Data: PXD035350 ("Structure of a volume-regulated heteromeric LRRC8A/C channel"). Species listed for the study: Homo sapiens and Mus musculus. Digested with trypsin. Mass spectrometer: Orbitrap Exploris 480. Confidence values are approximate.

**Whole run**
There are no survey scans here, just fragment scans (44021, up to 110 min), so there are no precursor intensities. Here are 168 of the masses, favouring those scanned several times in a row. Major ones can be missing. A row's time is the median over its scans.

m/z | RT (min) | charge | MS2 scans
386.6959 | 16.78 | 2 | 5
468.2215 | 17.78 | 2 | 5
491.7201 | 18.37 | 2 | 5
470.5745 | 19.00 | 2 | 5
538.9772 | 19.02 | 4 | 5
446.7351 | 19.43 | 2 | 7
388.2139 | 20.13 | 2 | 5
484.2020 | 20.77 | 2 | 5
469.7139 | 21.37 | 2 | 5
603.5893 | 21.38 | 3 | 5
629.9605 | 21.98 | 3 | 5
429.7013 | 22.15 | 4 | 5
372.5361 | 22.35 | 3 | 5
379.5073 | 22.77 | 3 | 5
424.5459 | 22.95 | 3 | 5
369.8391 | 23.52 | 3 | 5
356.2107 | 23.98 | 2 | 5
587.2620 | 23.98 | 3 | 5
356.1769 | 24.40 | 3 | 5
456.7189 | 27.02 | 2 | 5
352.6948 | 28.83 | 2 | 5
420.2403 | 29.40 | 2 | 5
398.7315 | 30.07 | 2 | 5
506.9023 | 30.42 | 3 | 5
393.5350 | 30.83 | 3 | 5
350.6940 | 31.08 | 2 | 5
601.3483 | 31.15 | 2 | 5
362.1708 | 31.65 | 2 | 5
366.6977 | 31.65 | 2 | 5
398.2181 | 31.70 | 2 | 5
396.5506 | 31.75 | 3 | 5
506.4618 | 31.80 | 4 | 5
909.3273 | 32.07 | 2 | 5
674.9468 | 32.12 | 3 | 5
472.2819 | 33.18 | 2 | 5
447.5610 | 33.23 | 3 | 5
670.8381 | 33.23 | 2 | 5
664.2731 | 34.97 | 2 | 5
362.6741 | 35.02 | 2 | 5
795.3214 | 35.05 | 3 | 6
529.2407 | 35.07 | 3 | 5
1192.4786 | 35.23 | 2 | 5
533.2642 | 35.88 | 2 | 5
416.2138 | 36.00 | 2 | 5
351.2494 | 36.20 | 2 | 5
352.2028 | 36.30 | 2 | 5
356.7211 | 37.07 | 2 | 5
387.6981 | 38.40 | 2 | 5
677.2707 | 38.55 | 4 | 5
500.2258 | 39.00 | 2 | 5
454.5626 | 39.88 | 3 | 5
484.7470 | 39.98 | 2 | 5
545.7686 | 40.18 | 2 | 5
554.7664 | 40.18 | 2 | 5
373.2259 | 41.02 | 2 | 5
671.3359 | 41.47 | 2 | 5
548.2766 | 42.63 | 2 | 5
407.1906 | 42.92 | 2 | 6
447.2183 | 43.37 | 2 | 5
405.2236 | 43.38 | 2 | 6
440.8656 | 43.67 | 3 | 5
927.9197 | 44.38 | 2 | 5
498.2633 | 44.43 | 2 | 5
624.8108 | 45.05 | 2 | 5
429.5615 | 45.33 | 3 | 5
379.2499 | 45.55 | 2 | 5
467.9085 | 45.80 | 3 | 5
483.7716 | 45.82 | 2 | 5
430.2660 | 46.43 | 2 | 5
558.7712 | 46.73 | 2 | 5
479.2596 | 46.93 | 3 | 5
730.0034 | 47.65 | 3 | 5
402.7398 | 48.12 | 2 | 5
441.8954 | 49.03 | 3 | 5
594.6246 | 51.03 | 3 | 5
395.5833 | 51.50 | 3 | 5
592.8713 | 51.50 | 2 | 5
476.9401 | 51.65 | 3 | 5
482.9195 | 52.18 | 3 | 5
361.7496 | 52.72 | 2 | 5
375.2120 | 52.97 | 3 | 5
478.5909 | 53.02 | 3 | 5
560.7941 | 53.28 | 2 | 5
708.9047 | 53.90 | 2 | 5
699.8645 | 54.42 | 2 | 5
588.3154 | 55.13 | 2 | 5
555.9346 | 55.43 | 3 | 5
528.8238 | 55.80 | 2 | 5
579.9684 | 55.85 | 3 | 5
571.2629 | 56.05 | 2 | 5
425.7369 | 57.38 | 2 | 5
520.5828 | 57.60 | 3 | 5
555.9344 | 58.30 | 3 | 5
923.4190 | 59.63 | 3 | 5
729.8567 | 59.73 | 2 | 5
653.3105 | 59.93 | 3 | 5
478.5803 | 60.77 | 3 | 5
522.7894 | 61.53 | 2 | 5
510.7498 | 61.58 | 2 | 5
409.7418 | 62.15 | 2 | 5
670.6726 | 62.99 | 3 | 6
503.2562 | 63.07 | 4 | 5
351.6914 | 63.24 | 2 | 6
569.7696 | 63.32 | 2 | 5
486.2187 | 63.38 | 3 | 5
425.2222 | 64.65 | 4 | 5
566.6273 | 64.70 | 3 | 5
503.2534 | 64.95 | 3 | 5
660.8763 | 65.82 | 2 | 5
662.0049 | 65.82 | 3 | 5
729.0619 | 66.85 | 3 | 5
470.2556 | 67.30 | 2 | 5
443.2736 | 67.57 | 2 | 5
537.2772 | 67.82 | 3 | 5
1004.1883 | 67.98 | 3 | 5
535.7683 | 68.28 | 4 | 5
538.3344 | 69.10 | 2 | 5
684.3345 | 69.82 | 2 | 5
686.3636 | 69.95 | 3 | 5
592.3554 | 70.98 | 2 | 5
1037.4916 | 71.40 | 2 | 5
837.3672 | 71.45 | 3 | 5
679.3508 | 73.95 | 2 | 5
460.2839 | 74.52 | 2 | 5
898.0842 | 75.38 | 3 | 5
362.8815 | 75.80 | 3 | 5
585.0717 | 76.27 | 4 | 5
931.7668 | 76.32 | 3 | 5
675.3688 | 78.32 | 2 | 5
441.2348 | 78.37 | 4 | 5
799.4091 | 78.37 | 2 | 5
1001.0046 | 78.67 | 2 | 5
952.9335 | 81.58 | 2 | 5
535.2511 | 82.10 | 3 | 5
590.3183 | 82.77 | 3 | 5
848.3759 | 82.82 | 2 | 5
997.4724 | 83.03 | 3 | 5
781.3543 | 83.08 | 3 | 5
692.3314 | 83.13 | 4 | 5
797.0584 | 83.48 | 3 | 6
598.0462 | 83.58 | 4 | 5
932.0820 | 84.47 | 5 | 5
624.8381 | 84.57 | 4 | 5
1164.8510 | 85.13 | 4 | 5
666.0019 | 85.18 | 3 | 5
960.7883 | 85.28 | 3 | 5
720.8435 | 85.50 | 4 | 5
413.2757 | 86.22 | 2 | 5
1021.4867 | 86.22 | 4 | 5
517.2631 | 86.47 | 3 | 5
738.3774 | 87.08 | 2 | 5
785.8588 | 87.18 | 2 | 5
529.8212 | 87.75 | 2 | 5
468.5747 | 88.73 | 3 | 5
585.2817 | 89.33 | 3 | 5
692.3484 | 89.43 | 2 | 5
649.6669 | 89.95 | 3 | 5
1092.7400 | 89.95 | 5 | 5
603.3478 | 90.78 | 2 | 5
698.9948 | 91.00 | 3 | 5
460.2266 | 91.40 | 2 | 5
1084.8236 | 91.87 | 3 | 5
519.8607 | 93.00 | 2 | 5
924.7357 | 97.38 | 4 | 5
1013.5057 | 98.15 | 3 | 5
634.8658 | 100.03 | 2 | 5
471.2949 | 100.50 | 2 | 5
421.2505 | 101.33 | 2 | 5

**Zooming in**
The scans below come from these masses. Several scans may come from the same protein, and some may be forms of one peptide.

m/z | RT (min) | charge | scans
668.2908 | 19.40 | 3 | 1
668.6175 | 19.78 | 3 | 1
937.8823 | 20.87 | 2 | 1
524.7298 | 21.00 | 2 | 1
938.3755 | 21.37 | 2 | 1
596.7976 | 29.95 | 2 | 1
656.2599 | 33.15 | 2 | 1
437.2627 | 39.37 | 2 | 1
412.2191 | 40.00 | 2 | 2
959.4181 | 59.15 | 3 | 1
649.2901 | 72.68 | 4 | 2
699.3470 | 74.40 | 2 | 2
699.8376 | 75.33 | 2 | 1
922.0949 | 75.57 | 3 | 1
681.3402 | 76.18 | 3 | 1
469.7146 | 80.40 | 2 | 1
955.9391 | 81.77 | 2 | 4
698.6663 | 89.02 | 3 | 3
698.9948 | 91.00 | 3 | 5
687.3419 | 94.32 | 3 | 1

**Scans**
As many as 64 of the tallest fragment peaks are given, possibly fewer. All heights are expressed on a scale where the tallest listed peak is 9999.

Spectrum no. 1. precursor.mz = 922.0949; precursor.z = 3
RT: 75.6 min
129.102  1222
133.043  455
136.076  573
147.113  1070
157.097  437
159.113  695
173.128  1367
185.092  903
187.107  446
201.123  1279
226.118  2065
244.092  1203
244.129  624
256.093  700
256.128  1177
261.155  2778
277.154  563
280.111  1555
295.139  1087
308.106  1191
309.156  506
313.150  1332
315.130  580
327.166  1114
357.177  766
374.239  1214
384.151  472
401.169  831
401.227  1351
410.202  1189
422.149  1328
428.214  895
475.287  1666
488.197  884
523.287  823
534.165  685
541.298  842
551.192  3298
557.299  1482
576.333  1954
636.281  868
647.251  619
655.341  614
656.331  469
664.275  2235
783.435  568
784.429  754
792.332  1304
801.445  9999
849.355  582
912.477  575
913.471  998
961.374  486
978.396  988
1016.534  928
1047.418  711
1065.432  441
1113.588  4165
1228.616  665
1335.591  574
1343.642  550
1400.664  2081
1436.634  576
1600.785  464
Fragment matches:
129.102 y1-18
133.043 a1
147.113 y1
157.097 internal PS-28
159.113 internal SV-28
173.128 internal SL-28
185.092 internal PS
187.107 internal SV
201.123 internal SL
226.118 internal QP
244.092 internal NE
244.129 y2-17
261.155 y2
280.111 a2
295.139 internal PSQ-18
308.106 b2
309.156 internal PQT-18
313.150 internal PSQ
315.130 internal QGE
327.166 internal PQT
357.177 internal NEI
374.239 y3
401.169 internal LGDD
401.227 y7^2
410.202 internal PSQP
422.149 b3
428.214 internal EIQG
475.287 y4
534.165 b4-17
541.298 internal PQTTI
551.192 b4
557.299 y10^2
576.333 y5
636.281 a5
647.251 b5-17
655.341 internal PQTTIN
664.275 b5
783.435 y7-18
792.332 b6
801.445 y7
849.355 b7
912.477 y8-17
961.374 b8-17
978.396 b8
1016.534 y9
1047.418 b9-18
1065.432 b9
1113.588 y10
1228.616 y11
1343.642 y12
1400.664 y13
1600.785 y15
ID: C[+57.0215]FNEIQGESVSLGDDPSQPQTTINK
Posterior probability: 0.99
Source protein: Histone acetyltransferase p300 (EP300, Q09472)

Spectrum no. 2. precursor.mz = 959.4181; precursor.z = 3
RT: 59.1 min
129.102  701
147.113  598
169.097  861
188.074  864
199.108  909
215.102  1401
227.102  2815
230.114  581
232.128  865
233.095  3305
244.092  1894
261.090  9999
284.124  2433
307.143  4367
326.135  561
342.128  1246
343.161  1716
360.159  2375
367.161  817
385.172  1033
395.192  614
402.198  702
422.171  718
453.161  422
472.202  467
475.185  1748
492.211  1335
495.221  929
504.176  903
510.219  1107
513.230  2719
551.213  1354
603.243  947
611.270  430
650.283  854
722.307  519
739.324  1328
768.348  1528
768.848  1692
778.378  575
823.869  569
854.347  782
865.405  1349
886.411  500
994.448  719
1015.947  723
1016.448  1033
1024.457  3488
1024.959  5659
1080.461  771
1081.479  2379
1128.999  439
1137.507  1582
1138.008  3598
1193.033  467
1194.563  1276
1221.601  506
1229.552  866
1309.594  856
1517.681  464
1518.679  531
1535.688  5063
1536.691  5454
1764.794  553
Fragment matches:
129.102 y1-18
147.113 y1
169.097 internal PA
199.108 internal PE-28
215.102 internal VD
227.102 internal PE
230.114 internal TQ
233.095 a2
244.092 internal DQ
261.090 b2
284.124 internal PAD
307.143 y2
342.128 internal PED
343.161 internal VDQ
360.159 b3
385.172 internal PADT
395.192 internal PEPA
422.171 y3
472.202 internal EVDQ
475.185 b4
504.176 internal VEDC[+57.0215]
510.219 internal PEPAD
513.230 internal PADTQ
551.213 y4
603.243 b5
611.270 internal PEPADT
650.283 y5
768.348 y13^2
768.848 y13^2 13C
778.378 y6
823.869 y14-17^2
865.405 y7
994.448 y8
1015.947 y18-17^2
1016.448 y18-17^2 13C
1024.457 y18^2
1024.959 y18^2 13C
1080.461 y19-17^2
1081.479 y9
1128.999 y20-17^2
1137.507 y20^2
1138.008 y20^2 13C
1193.033 y21-17^2
1194.563 y10
1309.594 y11
1517.681 y13-18
1518.679 y13-18 13C
1535.688 y13
1536.691 y13 13C
1764.794 y15
ID: MEVDQPEPADTQPEDISESKVEDC[+57.0215]K
Posterior probability: 0.99
Source protein: Histone acetyltransferase p300 (EP300, Q09472)

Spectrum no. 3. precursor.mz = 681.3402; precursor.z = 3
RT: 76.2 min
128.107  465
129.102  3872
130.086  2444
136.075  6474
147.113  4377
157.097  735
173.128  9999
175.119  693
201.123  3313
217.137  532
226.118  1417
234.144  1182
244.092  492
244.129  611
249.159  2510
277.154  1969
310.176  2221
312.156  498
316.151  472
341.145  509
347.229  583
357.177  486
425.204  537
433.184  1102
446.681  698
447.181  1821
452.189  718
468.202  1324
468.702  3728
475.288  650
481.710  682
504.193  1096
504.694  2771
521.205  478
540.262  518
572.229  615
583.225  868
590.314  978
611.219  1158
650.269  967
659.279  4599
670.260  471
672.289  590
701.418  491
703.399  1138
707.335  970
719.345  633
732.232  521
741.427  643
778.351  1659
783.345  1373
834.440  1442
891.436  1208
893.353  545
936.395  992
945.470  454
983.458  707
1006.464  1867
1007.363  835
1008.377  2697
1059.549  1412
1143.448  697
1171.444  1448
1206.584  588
Fragment matches:
129.102 y1-18
130.086 y1-17
147.113 y1
173.128 a2
201.123 b2
234.144 y2
341.145 internal QDP
347.229 y3
357.177 internal LDQ
452.189 internal HAQD
475.288 y4
590.314 y5
703.399 y6
834.440 y7
945.470 y8-17
983.458 b9
1059.549 y9
ID: SILAM[+15.9949]HAQDPQMLDQLSK
Posterior probability: 0.99
Source protein: LIM domain-binding protein 1 (LDB1, Q86U70)

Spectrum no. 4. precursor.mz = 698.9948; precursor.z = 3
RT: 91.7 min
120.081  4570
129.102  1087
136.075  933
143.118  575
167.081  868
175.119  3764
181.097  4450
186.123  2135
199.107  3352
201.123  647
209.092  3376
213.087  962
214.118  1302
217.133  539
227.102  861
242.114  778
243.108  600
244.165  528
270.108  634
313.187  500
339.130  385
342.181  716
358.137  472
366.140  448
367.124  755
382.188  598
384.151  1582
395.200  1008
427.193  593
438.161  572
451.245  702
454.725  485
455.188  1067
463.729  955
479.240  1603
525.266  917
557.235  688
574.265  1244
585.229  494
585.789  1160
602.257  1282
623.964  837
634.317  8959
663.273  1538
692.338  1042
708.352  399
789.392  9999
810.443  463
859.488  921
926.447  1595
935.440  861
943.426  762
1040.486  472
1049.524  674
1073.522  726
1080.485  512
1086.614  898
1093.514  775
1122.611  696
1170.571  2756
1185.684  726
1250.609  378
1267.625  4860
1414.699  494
Fragment matches:
120.081 immonium F
175.119 y1
199.107 a2
209.092 b2-18
213.087 internal PN[+0.9840]
227.102 b2
243.108 internal GNA
270.108 internal PN[+0.9840]G
342.181 internal FPP
358.137 internal N[+0.9840]GNA
382.188 internal PFH
384.151 internal PN[+0.9840]GN
395.200 y7^2
454.725 y8-18^2
455.188 internal PN[+0.9840]GNA
463.729 y8^2
479.240 internal PPFH
585.789 y10^2
602.257 internal PN[+0.9840]GNAF
634.317 y11^2
663.273 b7-18
692.338 y6
789.392 y7
926.447 y8
1073.522 y9
1170.571 y10
1267.625 y11
1414.699 y12
ID: EPPN[+0.9840]GNAFPPFHPGTMLDR
Posterior probability: 0.85
Other possibilities: EPPNGN[+0.9840]AFPPFHPGTMLDR, probability 0.10
The site of the modification is ambiguous.
Source protein: LIM domain-binding protein 1 (LDB1, Q86U70)

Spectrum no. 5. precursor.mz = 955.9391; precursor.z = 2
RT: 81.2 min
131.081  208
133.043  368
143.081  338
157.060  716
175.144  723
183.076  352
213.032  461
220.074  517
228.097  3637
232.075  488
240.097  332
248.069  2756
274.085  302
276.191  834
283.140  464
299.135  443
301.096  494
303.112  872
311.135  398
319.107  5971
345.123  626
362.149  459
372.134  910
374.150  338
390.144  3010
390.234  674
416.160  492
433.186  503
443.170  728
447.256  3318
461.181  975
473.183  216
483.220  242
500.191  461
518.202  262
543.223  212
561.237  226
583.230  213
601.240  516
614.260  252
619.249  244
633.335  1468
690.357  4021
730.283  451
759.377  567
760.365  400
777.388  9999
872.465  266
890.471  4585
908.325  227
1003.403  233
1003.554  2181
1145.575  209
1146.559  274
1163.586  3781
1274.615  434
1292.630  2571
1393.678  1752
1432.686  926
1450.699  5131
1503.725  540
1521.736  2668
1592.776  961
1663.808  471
Fragment matches: nothing assigned
ID: no reliable match

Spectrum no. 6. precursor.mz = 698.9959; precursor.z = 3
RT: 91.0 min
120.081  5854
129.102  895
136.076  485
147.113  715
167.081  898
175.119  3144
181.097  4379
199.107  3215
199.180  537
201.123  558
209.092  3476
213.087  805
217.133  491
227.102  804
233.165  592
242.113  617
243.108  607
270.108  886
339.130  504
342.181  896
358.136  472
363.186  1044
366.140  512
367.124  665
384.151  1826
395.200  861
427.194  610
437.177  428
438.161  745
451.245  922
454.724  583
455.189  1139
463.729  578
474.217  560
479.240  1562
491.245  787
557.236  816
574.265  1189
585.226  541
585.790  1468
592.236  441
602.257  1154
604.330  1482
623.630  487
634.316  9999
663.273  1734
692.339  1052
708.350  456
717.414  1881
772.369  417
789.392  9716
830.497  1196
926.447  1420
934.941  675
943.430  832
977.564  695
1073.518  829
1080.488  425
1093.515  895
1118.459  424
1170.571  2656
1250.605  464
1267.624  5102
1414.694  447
The same precursor as scan 4. The peaks in common include scan 4's y8, y8^2, y9, y10, y10^2, y11, y11^2 and y12.
Fragment matches:
120.081 immonium F
175.119 y1
199.107 a2
209.092 b2-18
213.087 internal PN[+0.9840]
227.102 b2
243.108 internal GNA
270.108 internal PN[+0.9840]G
342.181 internal FPP
358.136 internal N[+0.9840]GNA
384.151 internal PN[+0.9840]GN
395.200 y7^2
454.724 y8-18^2
455.189 internal PN[+0.9840]GNA
463.729 y8^2
479.240 internal PPFH
585.790 y10^2
592.236 b6-18
602.257 internal PN[+0.9840]GNAF
623.630 y17^3
634.316 y11^2
663.273 b7-18
692.339 y6
772.369 y7-17
789.392 y7
926.447 y8
934.941 y17^2
1073.518 y9
1170.571 y10
1250.605 y11-17
1267.624 y11
1414.694 y12
ID: EPPN[+0.9840]GNAFPPFHPGTMLDR
Posterior probability: 0.85
Other possibilities: EPPNGN[+0.9840]AFPPFHPGTMLDR, probability 0.10
The site of the modification is ambiguous.
Source protein: LIM domain-binding protein 1 (LDB1, Q86U70)

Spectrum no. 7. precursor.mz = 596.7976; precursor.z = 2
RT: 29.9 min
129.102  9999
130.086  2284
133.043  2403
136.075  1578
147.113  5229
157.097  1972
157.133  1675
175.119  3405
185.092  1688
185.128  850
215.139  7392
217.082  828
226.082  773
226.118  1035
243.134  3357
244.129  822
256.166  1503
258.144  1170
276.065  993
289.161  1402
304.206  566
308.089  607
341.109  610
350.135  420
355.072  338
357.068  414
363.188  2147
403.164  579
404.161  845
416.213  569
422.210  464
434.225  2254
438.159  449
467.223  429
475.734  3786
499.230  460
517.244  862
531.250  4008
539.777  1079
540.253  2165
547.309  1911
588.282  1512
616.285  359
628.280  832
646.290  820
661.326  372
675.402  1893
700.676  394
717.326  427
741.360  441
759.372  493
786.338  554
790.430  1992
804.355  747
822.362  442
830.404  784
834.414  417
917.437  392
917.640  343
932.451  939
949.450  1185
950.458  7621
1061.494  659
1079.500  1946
Fragment matches:
129.102 y1-18
130.086 y1-17
133.043 immonium C(cam)
147.113 y1
157.133 internal LA-28
185.128 internal LA
215.139 a2
217.082 internal SE
243.134 b2
244.129 internal DK
258.144 y2-18
276.065 internal C[+57.0215]D
363.188 y3
403.164 b3
404.161 internal C[+57.0215]DK
416.213 y4-18
434.225 y4
467.223 y8-17^2
475.734 y8^2
517.244 internal C[+57.0215]DKL
531.250 y9-18^2
540.253 y9^2
547.309 y5
588.282 precursor-17^2
628.280 b5-18
646.290 b5
675.402 y6
741.360 b6-18
759.372 b6
790.430 y7
830.404 b7
917.437 b8
932.451 y8-18
950.458 y8
1061.494 y9-18
1079.500 y9
ID: LEC[+57.0215]DKLASEK
Posterior probability: 0.99
Source protein: TLE family member 5 (TLE5, Q08117)

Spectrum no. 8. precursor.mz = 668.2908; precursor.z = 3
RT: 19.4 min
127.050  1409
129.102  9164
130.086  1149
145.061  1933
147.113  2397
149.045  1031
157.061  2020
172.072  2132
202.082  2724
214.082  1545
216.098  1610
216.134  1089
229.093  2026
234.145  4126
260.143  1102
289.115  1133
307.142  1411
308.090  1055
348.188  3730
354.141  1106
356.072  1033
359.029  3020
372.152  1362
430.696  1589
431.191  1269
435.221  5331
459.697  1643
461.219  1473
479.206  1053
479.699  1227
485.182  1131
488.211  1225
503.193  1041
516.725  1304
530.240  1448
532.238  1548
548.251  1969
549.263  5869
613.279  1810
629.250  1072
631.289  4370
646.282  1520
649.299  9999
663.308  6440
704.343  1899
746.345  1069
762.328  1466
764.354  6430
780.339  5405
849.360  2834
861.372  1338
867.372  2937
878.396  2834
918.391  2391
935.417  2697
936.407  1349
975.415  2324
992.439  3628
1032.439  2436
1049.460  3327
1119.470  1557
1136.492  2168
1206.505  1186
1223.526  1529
Fragment matches:
127.050 internal SG-18
129.102 y1-18
130.086 y1-17
145.061 internal SG
147.113 y1
172.072 internal GN
202.082 internal NS
216.098 internal NT
216.134 y2-18
229.093 internal NN
234.145 y2
260.143 b2
289.115 internal SNS
348.188 y3
430.696 y8-18^2
431.191 y8-17^2
435.221 y4
459.697 y9-17^2
461.219 b5
488.211 y10-17^2
516.725 y11-17^2
530.240 b6-18
532.238 y5-17
548.251 b6
549.263 y5
631.289 b7-18
646.282 y6-17
649.299 b7
663.308 y6
746.345 y7-18
762.328 b8-18
764.354 y7
780.339 b8
849.360 b9-18
861.372 y8-17
867.372 b9
878.396 y8
918.391 y9-17
935.417 y9
975.415 y10-17
992.439 y10
1032.439 y11-17
1049.460 y11
1119.470 y12-17
1136.492 y12
1206.505 y13-17
1223.526 y13
ID: KMSGGSTMSSGGGNTNNSNSK
Posterior probability: 0.99
Source protein: LIM domain-binding protein 1 (LDB1, Q86U70)

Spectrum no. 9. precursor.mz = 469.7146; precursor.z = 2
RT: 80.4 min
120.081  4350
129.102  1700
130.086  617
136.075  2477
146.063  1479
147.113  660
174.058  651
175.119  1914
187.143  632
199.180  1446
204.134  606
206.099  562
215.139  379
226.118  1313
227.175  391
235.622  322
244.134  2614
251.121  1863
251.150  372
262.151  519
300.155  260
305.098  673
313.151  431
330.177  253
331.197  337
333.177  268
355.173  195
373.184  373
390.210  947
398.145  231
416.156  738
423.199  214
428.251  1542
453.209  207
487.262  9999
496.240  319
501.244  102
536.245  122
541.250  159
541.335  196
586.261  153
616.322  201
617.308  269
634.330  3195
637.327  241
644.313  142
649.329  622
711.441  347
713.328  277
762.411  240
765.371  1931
Fragment matches:
120.081 immonium F
146.063 a1
174.058 b1
175.119 y1
226.118 internal PQ
235.622 y4-17^2
244.134 y4^2
262.151 y2
305.098 b2
313.151 internal PQS
373.184 y3-17
390.210 y3
487.262 y4
616.322 y5-18
617.308 y5-17
634.330 y5
765.371 y6
ID: [+42.0106]-MMFPQSR
Posterior probability: 0.99
Source protein: TLE family member 5 (TLE5, Q08117)

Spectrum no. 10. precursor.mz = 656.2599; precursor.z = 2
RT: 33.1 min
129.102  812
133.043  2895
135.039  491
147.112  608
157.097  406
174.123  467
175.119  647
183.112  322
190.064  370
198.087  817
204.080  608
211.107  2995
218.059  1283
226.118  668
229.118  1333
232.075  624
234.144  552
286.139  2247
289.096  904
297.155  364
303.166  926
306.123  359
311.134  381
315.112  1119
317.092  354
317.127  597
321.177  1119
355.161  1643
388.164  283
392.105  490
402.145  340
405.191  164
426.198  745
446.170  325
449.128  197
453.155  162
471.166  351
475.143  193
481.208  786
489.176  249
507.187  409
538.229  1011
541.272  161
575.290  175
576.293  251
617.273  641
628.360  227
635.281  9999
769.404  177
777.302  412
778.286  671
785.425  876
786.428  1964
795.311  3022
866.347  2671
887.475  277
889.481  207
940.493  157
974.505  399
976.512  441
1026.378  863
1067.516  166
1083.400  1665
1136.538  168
Fragment matches:
129.102 y1-18
133.043 immonium C(cam)
147.112 y1
157.097 internal VG
190.064 internal GC[+57.0215]-28
204.080 internal C[+57.0215]A-28
211.107 b2-18
218.059 internal GC[+57.0215]
229.118 b2
232.075 internal C[+57.0215]A
234.144 y2
286.139 b3
289.096 internal GC[+57.0215]A
303.166 y3-18
315.112 internal C[+57.0215]PG
317.127 internal VGC[+57.0215]
321.177 y3
388.164 internal VGC[+57.0215]A
392.105 internal C[+57.0215]AC[+57.0215]
402.145 internal PGC[+57.0215]S
446.170 b4
449.128 internal GC[+57.0215]AC[+57.0215]
475.143 internal C[+57.0215]PGC[+57.0215]
481.208 y4
489.176 internal PGC[+57.0215]SS
538.229 y5
617.273 y6-18
635.281 y6
777.302 y7-18
778.286 y7-17
795.311 y7
866.347 y8
1026.378 y9
1083.400 y10
ID: [+42.0106]-SVGC[+57.0215]AC[+57.0215]PGC[+57.0215]SSK
Posterior probability: 0.99
Source protein: LIM domain-binding protein 1 (LDB1, Q86U70)

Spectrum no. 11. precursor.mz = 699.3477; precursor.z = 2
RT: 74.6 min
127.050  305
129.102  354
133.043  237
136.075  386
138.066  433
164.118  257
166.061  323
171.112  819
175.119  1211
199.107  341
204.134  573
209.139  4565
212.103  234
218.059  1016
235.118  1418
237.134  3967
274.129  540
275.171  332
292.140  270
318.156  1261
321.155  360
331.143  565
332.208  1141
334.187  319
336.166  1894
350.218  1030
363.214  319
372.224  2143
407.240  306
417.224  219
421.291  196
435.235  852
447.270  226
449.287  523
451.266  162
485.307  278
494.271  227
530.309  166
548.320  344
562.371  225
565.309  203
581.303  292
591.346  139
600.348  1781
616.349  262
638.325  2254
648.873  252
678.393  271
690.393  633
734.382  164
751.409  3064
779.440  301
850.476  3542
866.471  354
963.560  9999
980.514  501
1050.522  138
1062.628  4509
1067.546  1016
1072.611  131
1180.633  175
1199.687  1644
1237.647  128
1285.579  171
Fragment matches:
133.043 a1
136.075 immonium Y
175.119 y1
218.059 b2
331.143 b3
451.266 y3
565.309 y4
678.393 y5
779.440 y6
866.471 y7
980.514 y8
1050.522 y9-17
1067.546 y9
1180.633 y10
1237.647 y11
ID: C[+57.0215]GLSNSTLNYLR
Posterior probability: 0.90
Source protein: LIM domain-binding protein 1 (LDB1, Q86U70)

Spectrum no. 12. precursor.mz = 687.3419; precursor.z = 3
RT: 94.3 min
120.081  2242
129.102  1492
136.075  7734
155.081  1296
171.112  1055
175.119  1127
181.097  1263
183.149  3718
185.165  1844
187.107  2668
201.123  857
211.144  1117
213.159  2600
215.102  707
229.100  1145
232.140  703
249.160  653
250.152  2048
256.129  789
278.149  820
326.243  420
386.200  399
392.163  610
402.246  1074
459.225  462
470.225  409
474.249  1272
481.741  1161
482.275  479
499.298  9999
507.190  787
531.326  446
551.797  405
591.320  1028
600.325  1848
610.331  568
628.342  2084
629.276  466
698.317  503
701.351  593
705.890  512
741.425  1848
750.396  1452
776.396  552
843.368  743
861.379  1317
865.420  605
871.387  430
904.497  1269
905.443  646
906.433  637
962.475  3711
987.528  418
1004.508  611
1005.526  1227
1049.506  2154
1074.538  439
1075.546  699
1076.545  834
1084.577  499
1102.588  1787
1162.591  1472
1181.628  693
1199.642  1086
Fragment matches:
136.075 immonium Y
155.081 internal GP
171.112 internal GI
175.119 y1
187.107 a2
215.102 b2
229.100 internal PM
232.140 y2
250.152 y5^2
256.129 internal GPT
392.163 internal PMY
402.246 y4
459.225 internal YPPT
470.225 b5
482.275 y5-17
499.298 y5
551.797 y10^2
591.320 y11-18^2
600.325 y11^2
610.331 y6-18
628.342 y6
698.317 b7
701.351 internal PPTYLE
741.425 y7
843.368 b8-18
861.379 b8
987.528 y9-18
1005.526 y9
1084.577 y10-18
1102.588 y10
1181.628 y11-18
1199.642 y11
ID: DVGPTPMYPPTYLEPGIGR
Posterior probability: 0.99
Source protein: LIM domain-binding protein 1 (LDB1, Q86U70)
Probable co-eluting peptide: VLLSPDYLPAMR/2 at m/z 687.88, with b2 213.159, b3 326.243, y4 474.249, y6 750.396, y7 865.420, y8 962.475, y9 1049.506, y10 1162.591

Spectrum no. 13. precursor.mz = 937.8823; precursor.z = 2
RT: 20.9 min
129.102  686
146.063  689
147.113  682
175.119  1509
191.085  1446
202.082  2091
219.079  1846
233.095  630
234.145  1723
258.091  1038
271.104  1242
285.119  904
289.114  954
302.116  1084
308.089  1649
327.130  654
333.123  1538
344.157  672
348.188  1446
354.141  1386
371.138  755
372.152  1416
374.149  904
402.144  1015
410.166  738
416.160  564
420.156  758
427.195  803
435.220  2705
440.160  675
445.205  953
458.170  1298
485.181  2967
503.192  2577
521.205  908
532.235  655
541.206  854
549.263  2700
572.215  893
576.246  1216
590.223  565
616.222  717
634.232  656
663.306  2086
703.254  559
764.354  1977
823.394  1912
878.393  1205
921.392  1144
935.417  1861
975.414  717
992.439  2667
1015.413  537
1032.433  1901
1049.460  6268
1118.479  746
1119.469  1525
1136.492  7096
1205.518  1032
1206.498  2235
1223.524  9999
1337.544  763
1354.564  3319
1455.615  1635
Against scan 8, the neutral mass is about 128.10 Da lighter. Recurring here: that scan's y6, y7, y8, y9, y10, y11, y12 and y13. Moved by the same mass: that scan's b5 to 333.123 (b4 here), b6 to 420.156 (b5 here), b7 to 521.205 (b6 here).
Fragment matches:
129.102 y1-18
147.113 y1
191.085 a2
202.082 internal NS
219.079 b2
233.095 internal TM
234.145 y2
258.091 b3-18
271.104 internal SNS-18
289.114 internal SNS
333.123 b4
348.188 y3
402.144 b5-18
420.156 b5
435.220 y4
503.192 b6-18
521.205 b6
532.235 y5-17
549.263 y5
634.232 b7-18
663.306 y6
764.354 y7
878.393 y8
935.417 y9
975.414 y10-17
992.439 y10
1032.433 y11-17
1049.460 y11
1118.479 y12-18
1119.469 y12-17
1136.492 y12
1205.518 y13-18
1206.498 y13-17
1223.524 y13
1337.544 y14-17
1354.564 y14
1455.615 y15
ID: MSGGSTMSSGGGNTNNSNSK
Posterior probability: 0.99
Source protein: LIM domain-binding protein 1 (LDB1, Q86U70)

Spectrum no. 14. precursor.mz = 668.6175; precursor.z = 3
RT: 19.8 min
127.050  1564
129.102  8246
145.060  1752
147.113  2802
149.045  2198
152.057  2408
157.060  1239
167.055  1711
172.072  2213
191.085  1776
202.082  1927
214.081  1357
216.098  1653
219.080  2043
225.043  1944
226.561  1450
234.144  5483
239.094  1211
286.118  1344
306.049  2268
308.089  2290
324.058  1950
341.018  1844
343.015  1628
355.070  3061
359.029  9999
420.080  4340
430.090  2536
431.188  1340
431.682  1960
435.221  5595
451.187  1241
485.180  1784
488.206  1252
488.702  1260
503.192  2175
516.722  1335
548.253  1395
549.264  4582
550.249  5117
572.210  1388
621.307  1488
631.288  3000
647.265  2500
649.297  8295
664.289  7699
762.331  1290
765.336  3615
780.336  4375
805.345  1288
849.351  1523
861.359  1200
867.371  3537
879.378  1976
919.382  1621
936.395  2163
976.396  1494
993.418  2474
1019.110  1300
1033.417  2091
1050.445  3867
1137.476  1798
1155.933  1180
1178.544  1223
Against scan 8, this peptide measures about 0.98 Da heavier. The peaks in common include scan 8's b6, b7, b8, b9, y1, y2 and y4. Shifted by that mass: scan 8's y5 to 550.249, y6 to 664.289, y7 to 765.336, y8 to 879.378, y9 to 936.395.
Fragment matches:
127.050 internal SG-18
129.102 y1-18
145.060 internal SG
147.113 y1
172.072 internal GN
191.085 internal MS-28
202.082 internal SN
216.098 internal NT
219.080 internal MS
234.144 y2
431.188 y8-18^2
431.682 y8-17^2
435.221 y4
488.206 y10-18^2
488.702 y10-17^2
516.722 y11-18^2
548.253 b6
550.249 y5
631.288 b7-18
647.265 y6-17
649.297 b7
664.289 y6
762.331 b8-18
765.336 y7
780.336 b8
849.351 b9-18
861.359 y8-18
867.371 b9
879.378 y8
919.382 y9-17
936.395 y9
976.396 y10-17
993.418 y10
1033.417 y11-17
1050.445 y11
1137.476 y12
ID: KMSGGSTMSSGGGNTNN[+0.9840]SNSK
Posterior probability: 0.60
Other possibilities: KMSGGSTMSSGGGNTN[+0.9840]NSNSK, probability 0.30; KMSGGSTMSSGGGNTNNSN[+0.9840]SK, probability 0.05
The site of the modification is ambiguous.
Source protein: LIM domain-binding protein 1 (LDB1, Q86U70)

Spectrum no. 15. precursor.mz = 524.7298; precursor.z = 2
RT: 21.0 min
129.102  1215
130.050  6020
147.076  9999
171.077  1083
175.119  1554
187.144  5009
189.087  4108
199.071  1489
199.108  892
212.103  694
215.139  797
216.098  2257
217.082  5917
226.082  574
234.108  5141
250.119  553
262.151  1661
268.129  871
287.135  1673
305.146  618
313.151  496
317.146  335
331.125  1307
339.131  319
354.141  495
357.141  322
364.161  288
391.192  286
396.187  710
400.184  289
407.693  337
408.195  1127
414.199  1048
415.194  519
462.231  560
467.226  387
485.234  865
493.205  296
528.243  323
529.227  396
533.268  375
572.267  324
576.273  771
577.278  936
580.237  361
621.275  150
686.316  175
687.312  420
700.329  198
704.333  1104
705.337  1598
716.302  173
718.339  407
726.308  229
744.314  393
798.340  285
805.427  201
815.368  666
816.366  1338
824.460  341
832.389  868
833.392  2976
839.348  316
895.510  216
Fragment matches:
130.050 y1-17
147.076 y1
189.087 a2
199.071 b2-18
199.108 internal PT
212.103 internal NP
216.098 y2-18
217.082 b2
234.108 y2
287.135 y3-18
305.146 y3
313.151 internal NPT
317.146 internal TSQ
331.125 b3
400.184 internal NPTS
414.199 internal PTSQ
415.194 y4-18
485.234 internal PTSQA
529.227 b5
572.267 internal PTSQAS
621.275 y6
700.329 y7-18
718.339 y7
726.308 b7-18
744.314 b7
798.340 b8-17
815.368 b8
832.389 y8
ID: SENPTSQASQ
Posterior probability: 0.99
Source protein: LIM domain-binding protein 1 (LDB1, Q86U70)
Probable co-eluting peptide: TLQQNAESR/2 at m/z 523.76, with y1 175.119, b2 215.139, y2 262.151, y3 391.192, y4 462.231, y5 576.273, y6 704.333

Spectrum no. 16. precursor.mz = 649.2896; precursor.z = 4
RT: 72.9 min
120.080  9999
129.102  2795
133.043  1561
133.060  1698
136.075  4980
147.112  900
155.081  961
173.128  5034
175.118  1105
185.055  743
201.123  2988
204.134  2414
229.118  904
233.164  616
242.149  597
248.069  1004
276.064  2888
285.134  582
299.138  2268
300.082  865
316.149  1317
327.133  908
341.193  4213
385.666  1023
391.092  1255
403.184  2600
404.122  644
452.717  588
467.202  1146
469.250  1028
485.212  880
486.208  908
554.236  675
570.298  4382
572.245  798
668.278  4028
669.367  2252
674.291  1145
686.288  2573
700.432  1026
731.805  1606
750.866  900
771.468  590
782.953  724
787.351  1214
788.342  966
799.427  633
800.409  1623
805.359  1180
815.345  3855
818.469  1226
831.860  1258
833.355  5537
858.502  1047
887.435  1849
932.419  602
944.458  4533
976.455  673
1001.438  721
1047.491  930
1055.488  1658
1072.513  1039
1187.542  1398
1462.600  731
Fragment matches:
120.080 immonium F
129.102 y1-18
133.043 immonium C(cam)
147.112 y1
173.128 internal SL-28
201.123 internal SL
204.134 y2
229.118 internal LD
248.069 internal DC[+57.0215]-28
276.064 internal DC[+57.0215]
285.134 internal FH
316.149 internal SLD
341.193 y3
391.092 internal DC[+57.0215]D
404.122 internal C[+57.0215]DQ
467.202 b4-18
469.250 y4
485.212 b4
486.208 internal FHSN
554.236 b5-18
570.298 y5
572.245 b5
668.278 b6-18
669.367 y6
674.291 y12^2
686.288 b6
731.805 y13^2
788.342 y14^2
800.409 y7
805.359 a7
815.345 b7-18
831.860 y15^2
833.355 b7
887.435 y8
932.419 b8
944.458 y9
1001.438 b9-18
1072.513 y10
1187.542 y11
1462.600 y13
ID: EAFHSNFVSLDC[+57.0215]DQGSMVTQHGK
Posterior probability: 0.99
Source protein: LIM domain-binding protein 1 (LDB1, Q86U70)

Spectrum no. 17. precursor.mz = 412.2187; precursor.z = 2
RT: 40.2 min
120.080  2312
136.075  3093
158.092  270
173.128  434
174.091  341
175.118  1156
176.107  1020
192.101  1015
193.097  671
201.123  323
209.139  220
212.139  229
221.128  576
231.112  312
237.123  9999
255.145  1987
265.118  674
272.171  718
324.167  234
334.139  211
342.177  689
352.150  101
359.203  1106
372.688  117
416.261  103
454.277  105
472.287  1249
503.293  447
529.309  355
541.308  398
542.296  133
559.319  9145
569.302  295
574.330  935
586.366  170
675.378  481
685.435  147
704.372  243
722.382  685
Fragment matches:
136.075 immonium Y
158.092 y1-17
173.128 internal SL-28
175.118 y1
201.123 internal SL
237.123 a2
255.145 y2-17
265.118 b2
272.171 y2
334.139 b3-18
342.177 y3-17
352.150 b3
359.203 y3
454.277 y4-18
472.287 y4
541.308 y5-18
542.296 y5-17
559.319 y5
704.372 y6-18
722.382 y6
ID: TYSLSPR
Posterior probability: 0.99
Source protein: LIM domain-binding protein 1 (LDB1, Q86U70)

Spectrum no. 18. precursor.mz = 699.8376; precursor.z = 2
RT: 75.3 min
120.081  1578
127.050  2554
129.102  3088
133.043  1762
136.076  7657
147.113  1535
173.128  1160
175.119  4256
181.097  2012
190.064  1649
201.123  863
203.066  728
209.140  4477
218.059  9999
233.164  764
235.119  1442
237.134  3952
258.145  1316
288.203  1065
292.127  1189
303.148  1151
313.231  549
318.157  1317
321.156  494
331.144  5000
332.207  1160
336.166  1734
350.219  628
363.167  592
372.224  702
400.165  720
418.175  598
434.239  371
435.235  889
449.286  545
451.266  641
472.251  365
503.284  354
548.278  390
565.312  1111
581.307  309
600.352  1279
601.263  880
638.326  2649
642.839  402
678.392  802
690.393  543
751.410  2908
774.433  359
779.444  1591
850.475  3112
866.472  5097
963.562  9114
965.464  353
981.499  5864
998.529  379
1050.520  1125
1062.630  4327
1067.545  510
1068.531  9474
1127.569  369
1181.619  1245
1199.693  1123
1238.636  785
Against scan 11, the neutral mass is about 0.98 Da heavier. Shared peaks include that scan's b2, b3, y1, y3, y4, y5, y6 and y7. Shifted by that mass: scan 11's y8 to 981.499, y9 to 1068.531, y10 to 1181.619, y11 to 1238.636.
Fragment matches:
133.043 a1
136.076 immonium Y
173.128 internal LS-28
175.119 y1
190.064 a2
201.123 internal LS
203.066 internal SN[+0.9840]
218.059 b2
258.145 internal GLS
288.203 y2
303.148 a3
331.144 b3
400.165 b4-18
418.175 b4
434.239 y3-17
451.266 y3
548.278 y4-17
565.312 y4
678.392 y5
779.444 y6
866.472 y7
981.499 y8
1050.520 y9-18
1068.531 y9
1181.619 y10
1238.636 y11
ID: C[+57.0215]GLSN[+0.9840]STLNYLR
Posterior probability: 0.99
Source protein: LIM domain-binding protein 1 (LDB1, Q86U70)

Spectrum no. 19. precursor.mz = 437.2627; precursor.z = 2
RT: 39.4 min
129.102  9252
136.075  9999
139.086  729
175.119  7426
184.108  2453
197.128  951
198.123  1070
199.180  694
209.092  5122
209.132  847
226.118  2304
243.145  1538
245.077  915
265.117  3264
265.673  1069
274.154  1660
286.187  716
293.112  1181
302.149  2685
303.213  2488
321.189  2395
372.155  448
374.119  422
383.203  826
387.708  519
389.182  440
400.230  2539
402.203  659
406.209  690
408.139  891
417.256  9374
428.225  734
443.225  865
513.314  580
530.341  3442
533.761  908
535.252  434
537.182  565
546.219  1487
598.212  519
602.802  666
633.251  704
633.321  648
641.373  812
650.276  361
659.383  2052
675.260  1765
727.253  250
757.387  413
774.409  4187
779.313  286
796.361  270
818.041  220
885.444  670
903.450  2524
Fragment matches: nothing assigned
ID: unidentified
Several fragments fit a peptide of similar m/z: NKYEDEINKR/3 at m/z 436.89, with y1 175.119, b2 243.145, y2 303.213, b3 406.209, y3 417.256, y4 530.341, b4 535.252, b5 650.276, y5 659.383, y6 774.409, y7 903.450

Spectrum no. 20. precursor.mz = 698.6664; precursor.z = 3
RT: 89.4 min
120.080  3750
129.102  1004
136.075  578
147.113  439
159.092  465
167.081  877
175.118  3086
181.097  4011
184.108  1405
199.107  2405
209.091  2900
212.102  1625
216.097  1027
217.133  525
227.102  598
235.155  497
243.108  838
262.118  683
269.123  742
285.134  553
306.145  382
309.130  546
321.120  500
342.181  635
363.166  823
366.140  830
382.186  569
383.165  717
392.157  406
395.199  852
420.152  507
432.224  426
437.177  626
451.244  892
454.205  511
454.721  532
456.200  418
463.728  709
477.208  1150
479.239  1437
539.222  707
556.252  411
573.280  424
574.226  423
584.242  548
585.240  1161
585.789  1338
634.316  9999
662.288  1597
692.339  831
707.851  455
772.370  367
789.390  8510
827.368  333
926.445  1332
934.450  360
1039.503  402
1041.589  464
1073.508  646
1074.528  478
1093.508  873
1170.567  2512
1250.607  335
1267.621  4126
Against scan 4, the neutral mass is about 0.99 Da lighter. The peaks in common include scan 4's y7^2, y8, y8^2, y9, y10, y10^2, y11 and y11^2.
Fragment matches:
120.080 immonium F
175.118 y1
184.108 internal PN-28
199.107 a2
209.091 b2-18
212.102 internal PN
227.102 b2
243.108 internal GNA
269.123 internal PNG
285.134 internal FH
306.145 b3-18
342.181 internal FPP
382.186 internal PFH
383.165 internal PNGN
395.199 y7^2
454.205 internal PNGNA
454.721 y8-18^2
463.728 y8^2
477.208 b5-18
479.239 internal PPFH
585.789 y10^2
634.316 y11^2
662.288 b7-18
692.339 y6
707.851 y12^2
772.370 y7-17
789.390 y7
827.368 b8
926.445 y8
934.450 y17^2
1073.508 y9
1170.567 y10
1250.607 y11-17
1267.621 y11
ID: EPPNGNAFPPFHPGTMLDR
Posterior probability: 0.99
Source protein: LIM domain-binding protein 1 (LDB1, Q86U70)

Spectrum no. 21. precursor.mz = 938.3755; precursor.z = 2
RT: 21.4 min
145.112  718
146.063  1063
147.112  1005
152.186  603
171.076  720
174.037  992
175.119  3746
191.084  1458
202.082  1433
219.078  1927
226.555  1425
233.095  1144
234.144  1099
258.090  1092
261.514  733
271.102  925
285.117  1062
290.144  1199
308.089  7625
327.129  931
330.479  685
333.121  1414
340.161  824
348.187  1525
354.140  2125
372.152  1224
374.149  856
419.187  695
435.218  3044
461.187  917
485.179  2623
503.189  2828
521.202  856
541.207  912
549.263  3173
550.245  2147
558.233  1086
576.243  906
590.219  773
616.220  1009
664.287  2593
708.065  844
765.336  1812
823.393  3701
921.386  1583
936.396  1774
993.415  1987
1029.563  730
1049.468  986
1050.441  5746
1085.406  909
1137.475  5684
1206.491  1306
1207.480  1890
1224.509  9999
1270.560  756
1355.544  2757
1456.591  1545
Compared with scan 13, this peptide measures about 0.99 Da heavier. Recurring here: that scan's b2, b4, b6, y1, y2, y3 and y4. Moved by the same mass: that scan's y5 to 550.245, y6 to 664.287, y7 to 765.336, y9 to 936.396, y10 to 993.415.
Fragment matches:
147.112 y1
191.084 a2
202.082 internal SN
219.078 b2
233.095 internal TM
234.144 y2
258.090 b3-18
333.121 b4
348.187 y3
435.218 y4
503.189 b6-18
521.202 b6
550.245 y5
664.287 y6
765.336 y7
936.396 y9
993.415 y10
1050.441 y11
1137.475 y12
1206.491 y13-18
1207.480 y13-17
1224.509 y13
1355.544 y14
1456.591 y15
ID: MSGGSTMSSGGGNTNN[+0.9840]SNSK
Posterior probability: 0.50
Other possibilities: MSGGSTMSSGGGNTN[+0.9840]NSNSK, probability 0.50
The site of the modification is ambiguous.
Source protein: LIM domain-binding protein 1 (LDB1, Q86U70)

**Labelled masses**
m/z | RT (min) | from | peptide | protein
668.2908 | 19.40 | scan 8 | KMSGGSTMSSGGGNTNNSNSK | LDB1
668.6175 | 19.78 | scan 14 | KMSGGSTMSSGGGNTNN[+0.9840]SNSK (site uncertain) | LDB1
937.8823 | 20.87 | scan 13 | MSGGSTMSSGGGNTNNSNSK | LDB1
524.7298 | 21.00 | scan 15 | SENPTSQASQ | LDB1
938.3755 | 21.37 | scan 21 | MSGGSTMSSGGGNTNN[+0.9840]SNSK (site uncertain) | LDB1
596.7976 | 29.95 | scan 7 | LEC[+57.0215]DKLASEK | TLE5
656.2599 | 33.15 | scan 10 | [+42.0106]-SVGC[+57.0215]AC[+57.0215]PGC[+57.0215]SSK | LDB1
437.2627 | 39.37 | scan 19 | unknown | -
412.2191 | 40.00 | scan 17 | TYSLSPR | LDB1
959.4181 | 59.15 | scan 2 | MEVDQPEPADTQPEDISESKVEDC[+57.0215]K | EP300
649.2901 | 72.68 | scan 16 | EAFHSNFVSLDC[+57.0215]DQGSMVTQHGK | LDB1
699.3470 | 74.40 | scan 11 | C[+57.0215]GLSNSTLNYLR | LDB1
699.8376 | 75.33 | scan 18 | C[+57.0215]GLSN[+0.9840]STLNYLR | LDB1
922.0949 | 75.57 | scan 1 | C[+57.0215]FNEIQGESVSLGDDPSQPQTTINK | EP300
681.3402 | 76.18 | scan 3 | SILAM[+15.9949]HAQDPQMLDQLSK | LDB1
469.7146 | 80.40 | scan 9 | [+42.0106]-MMFPQSR | TLE5
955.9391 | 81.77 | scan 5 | unknown | -
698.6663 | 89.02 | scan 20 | EPPNGNAFPPFHPGTMLDR | LDB1
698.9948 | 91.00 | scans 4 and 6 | EPPN[+0.9840]GNAFPPFHPGTMLDR (site uncertain) | LDB1
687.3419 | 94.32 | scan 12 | DVGPTPMYPPTYLEPGIGR | LDB1

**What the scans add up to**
- Scans 1 and 2: 2 peptides of Histone acetyltransferase p300 (EP300, Q09472). These scans cover residues 982-1006 and 1204-1228 of its 2414 residues.
- Scans 3, 4, 6, 8, 10, 11, 12, 13, 14, 15, 16, 17, 18, 20 and 21: 10 peptides of LIM domain-binding protein 1 (LDB1, Q86U70). These scans cover residues 2-13, 22-59, 148-170, 211-228, 233-244, 261-267, 300-320 and 402-411 of its 411 residues.
- Scans 7 and 9: 2 peptides of TLE family member 5 (TLE5, Q08117). These scans cover residues 1-7 and 45-54 of its 197 residues.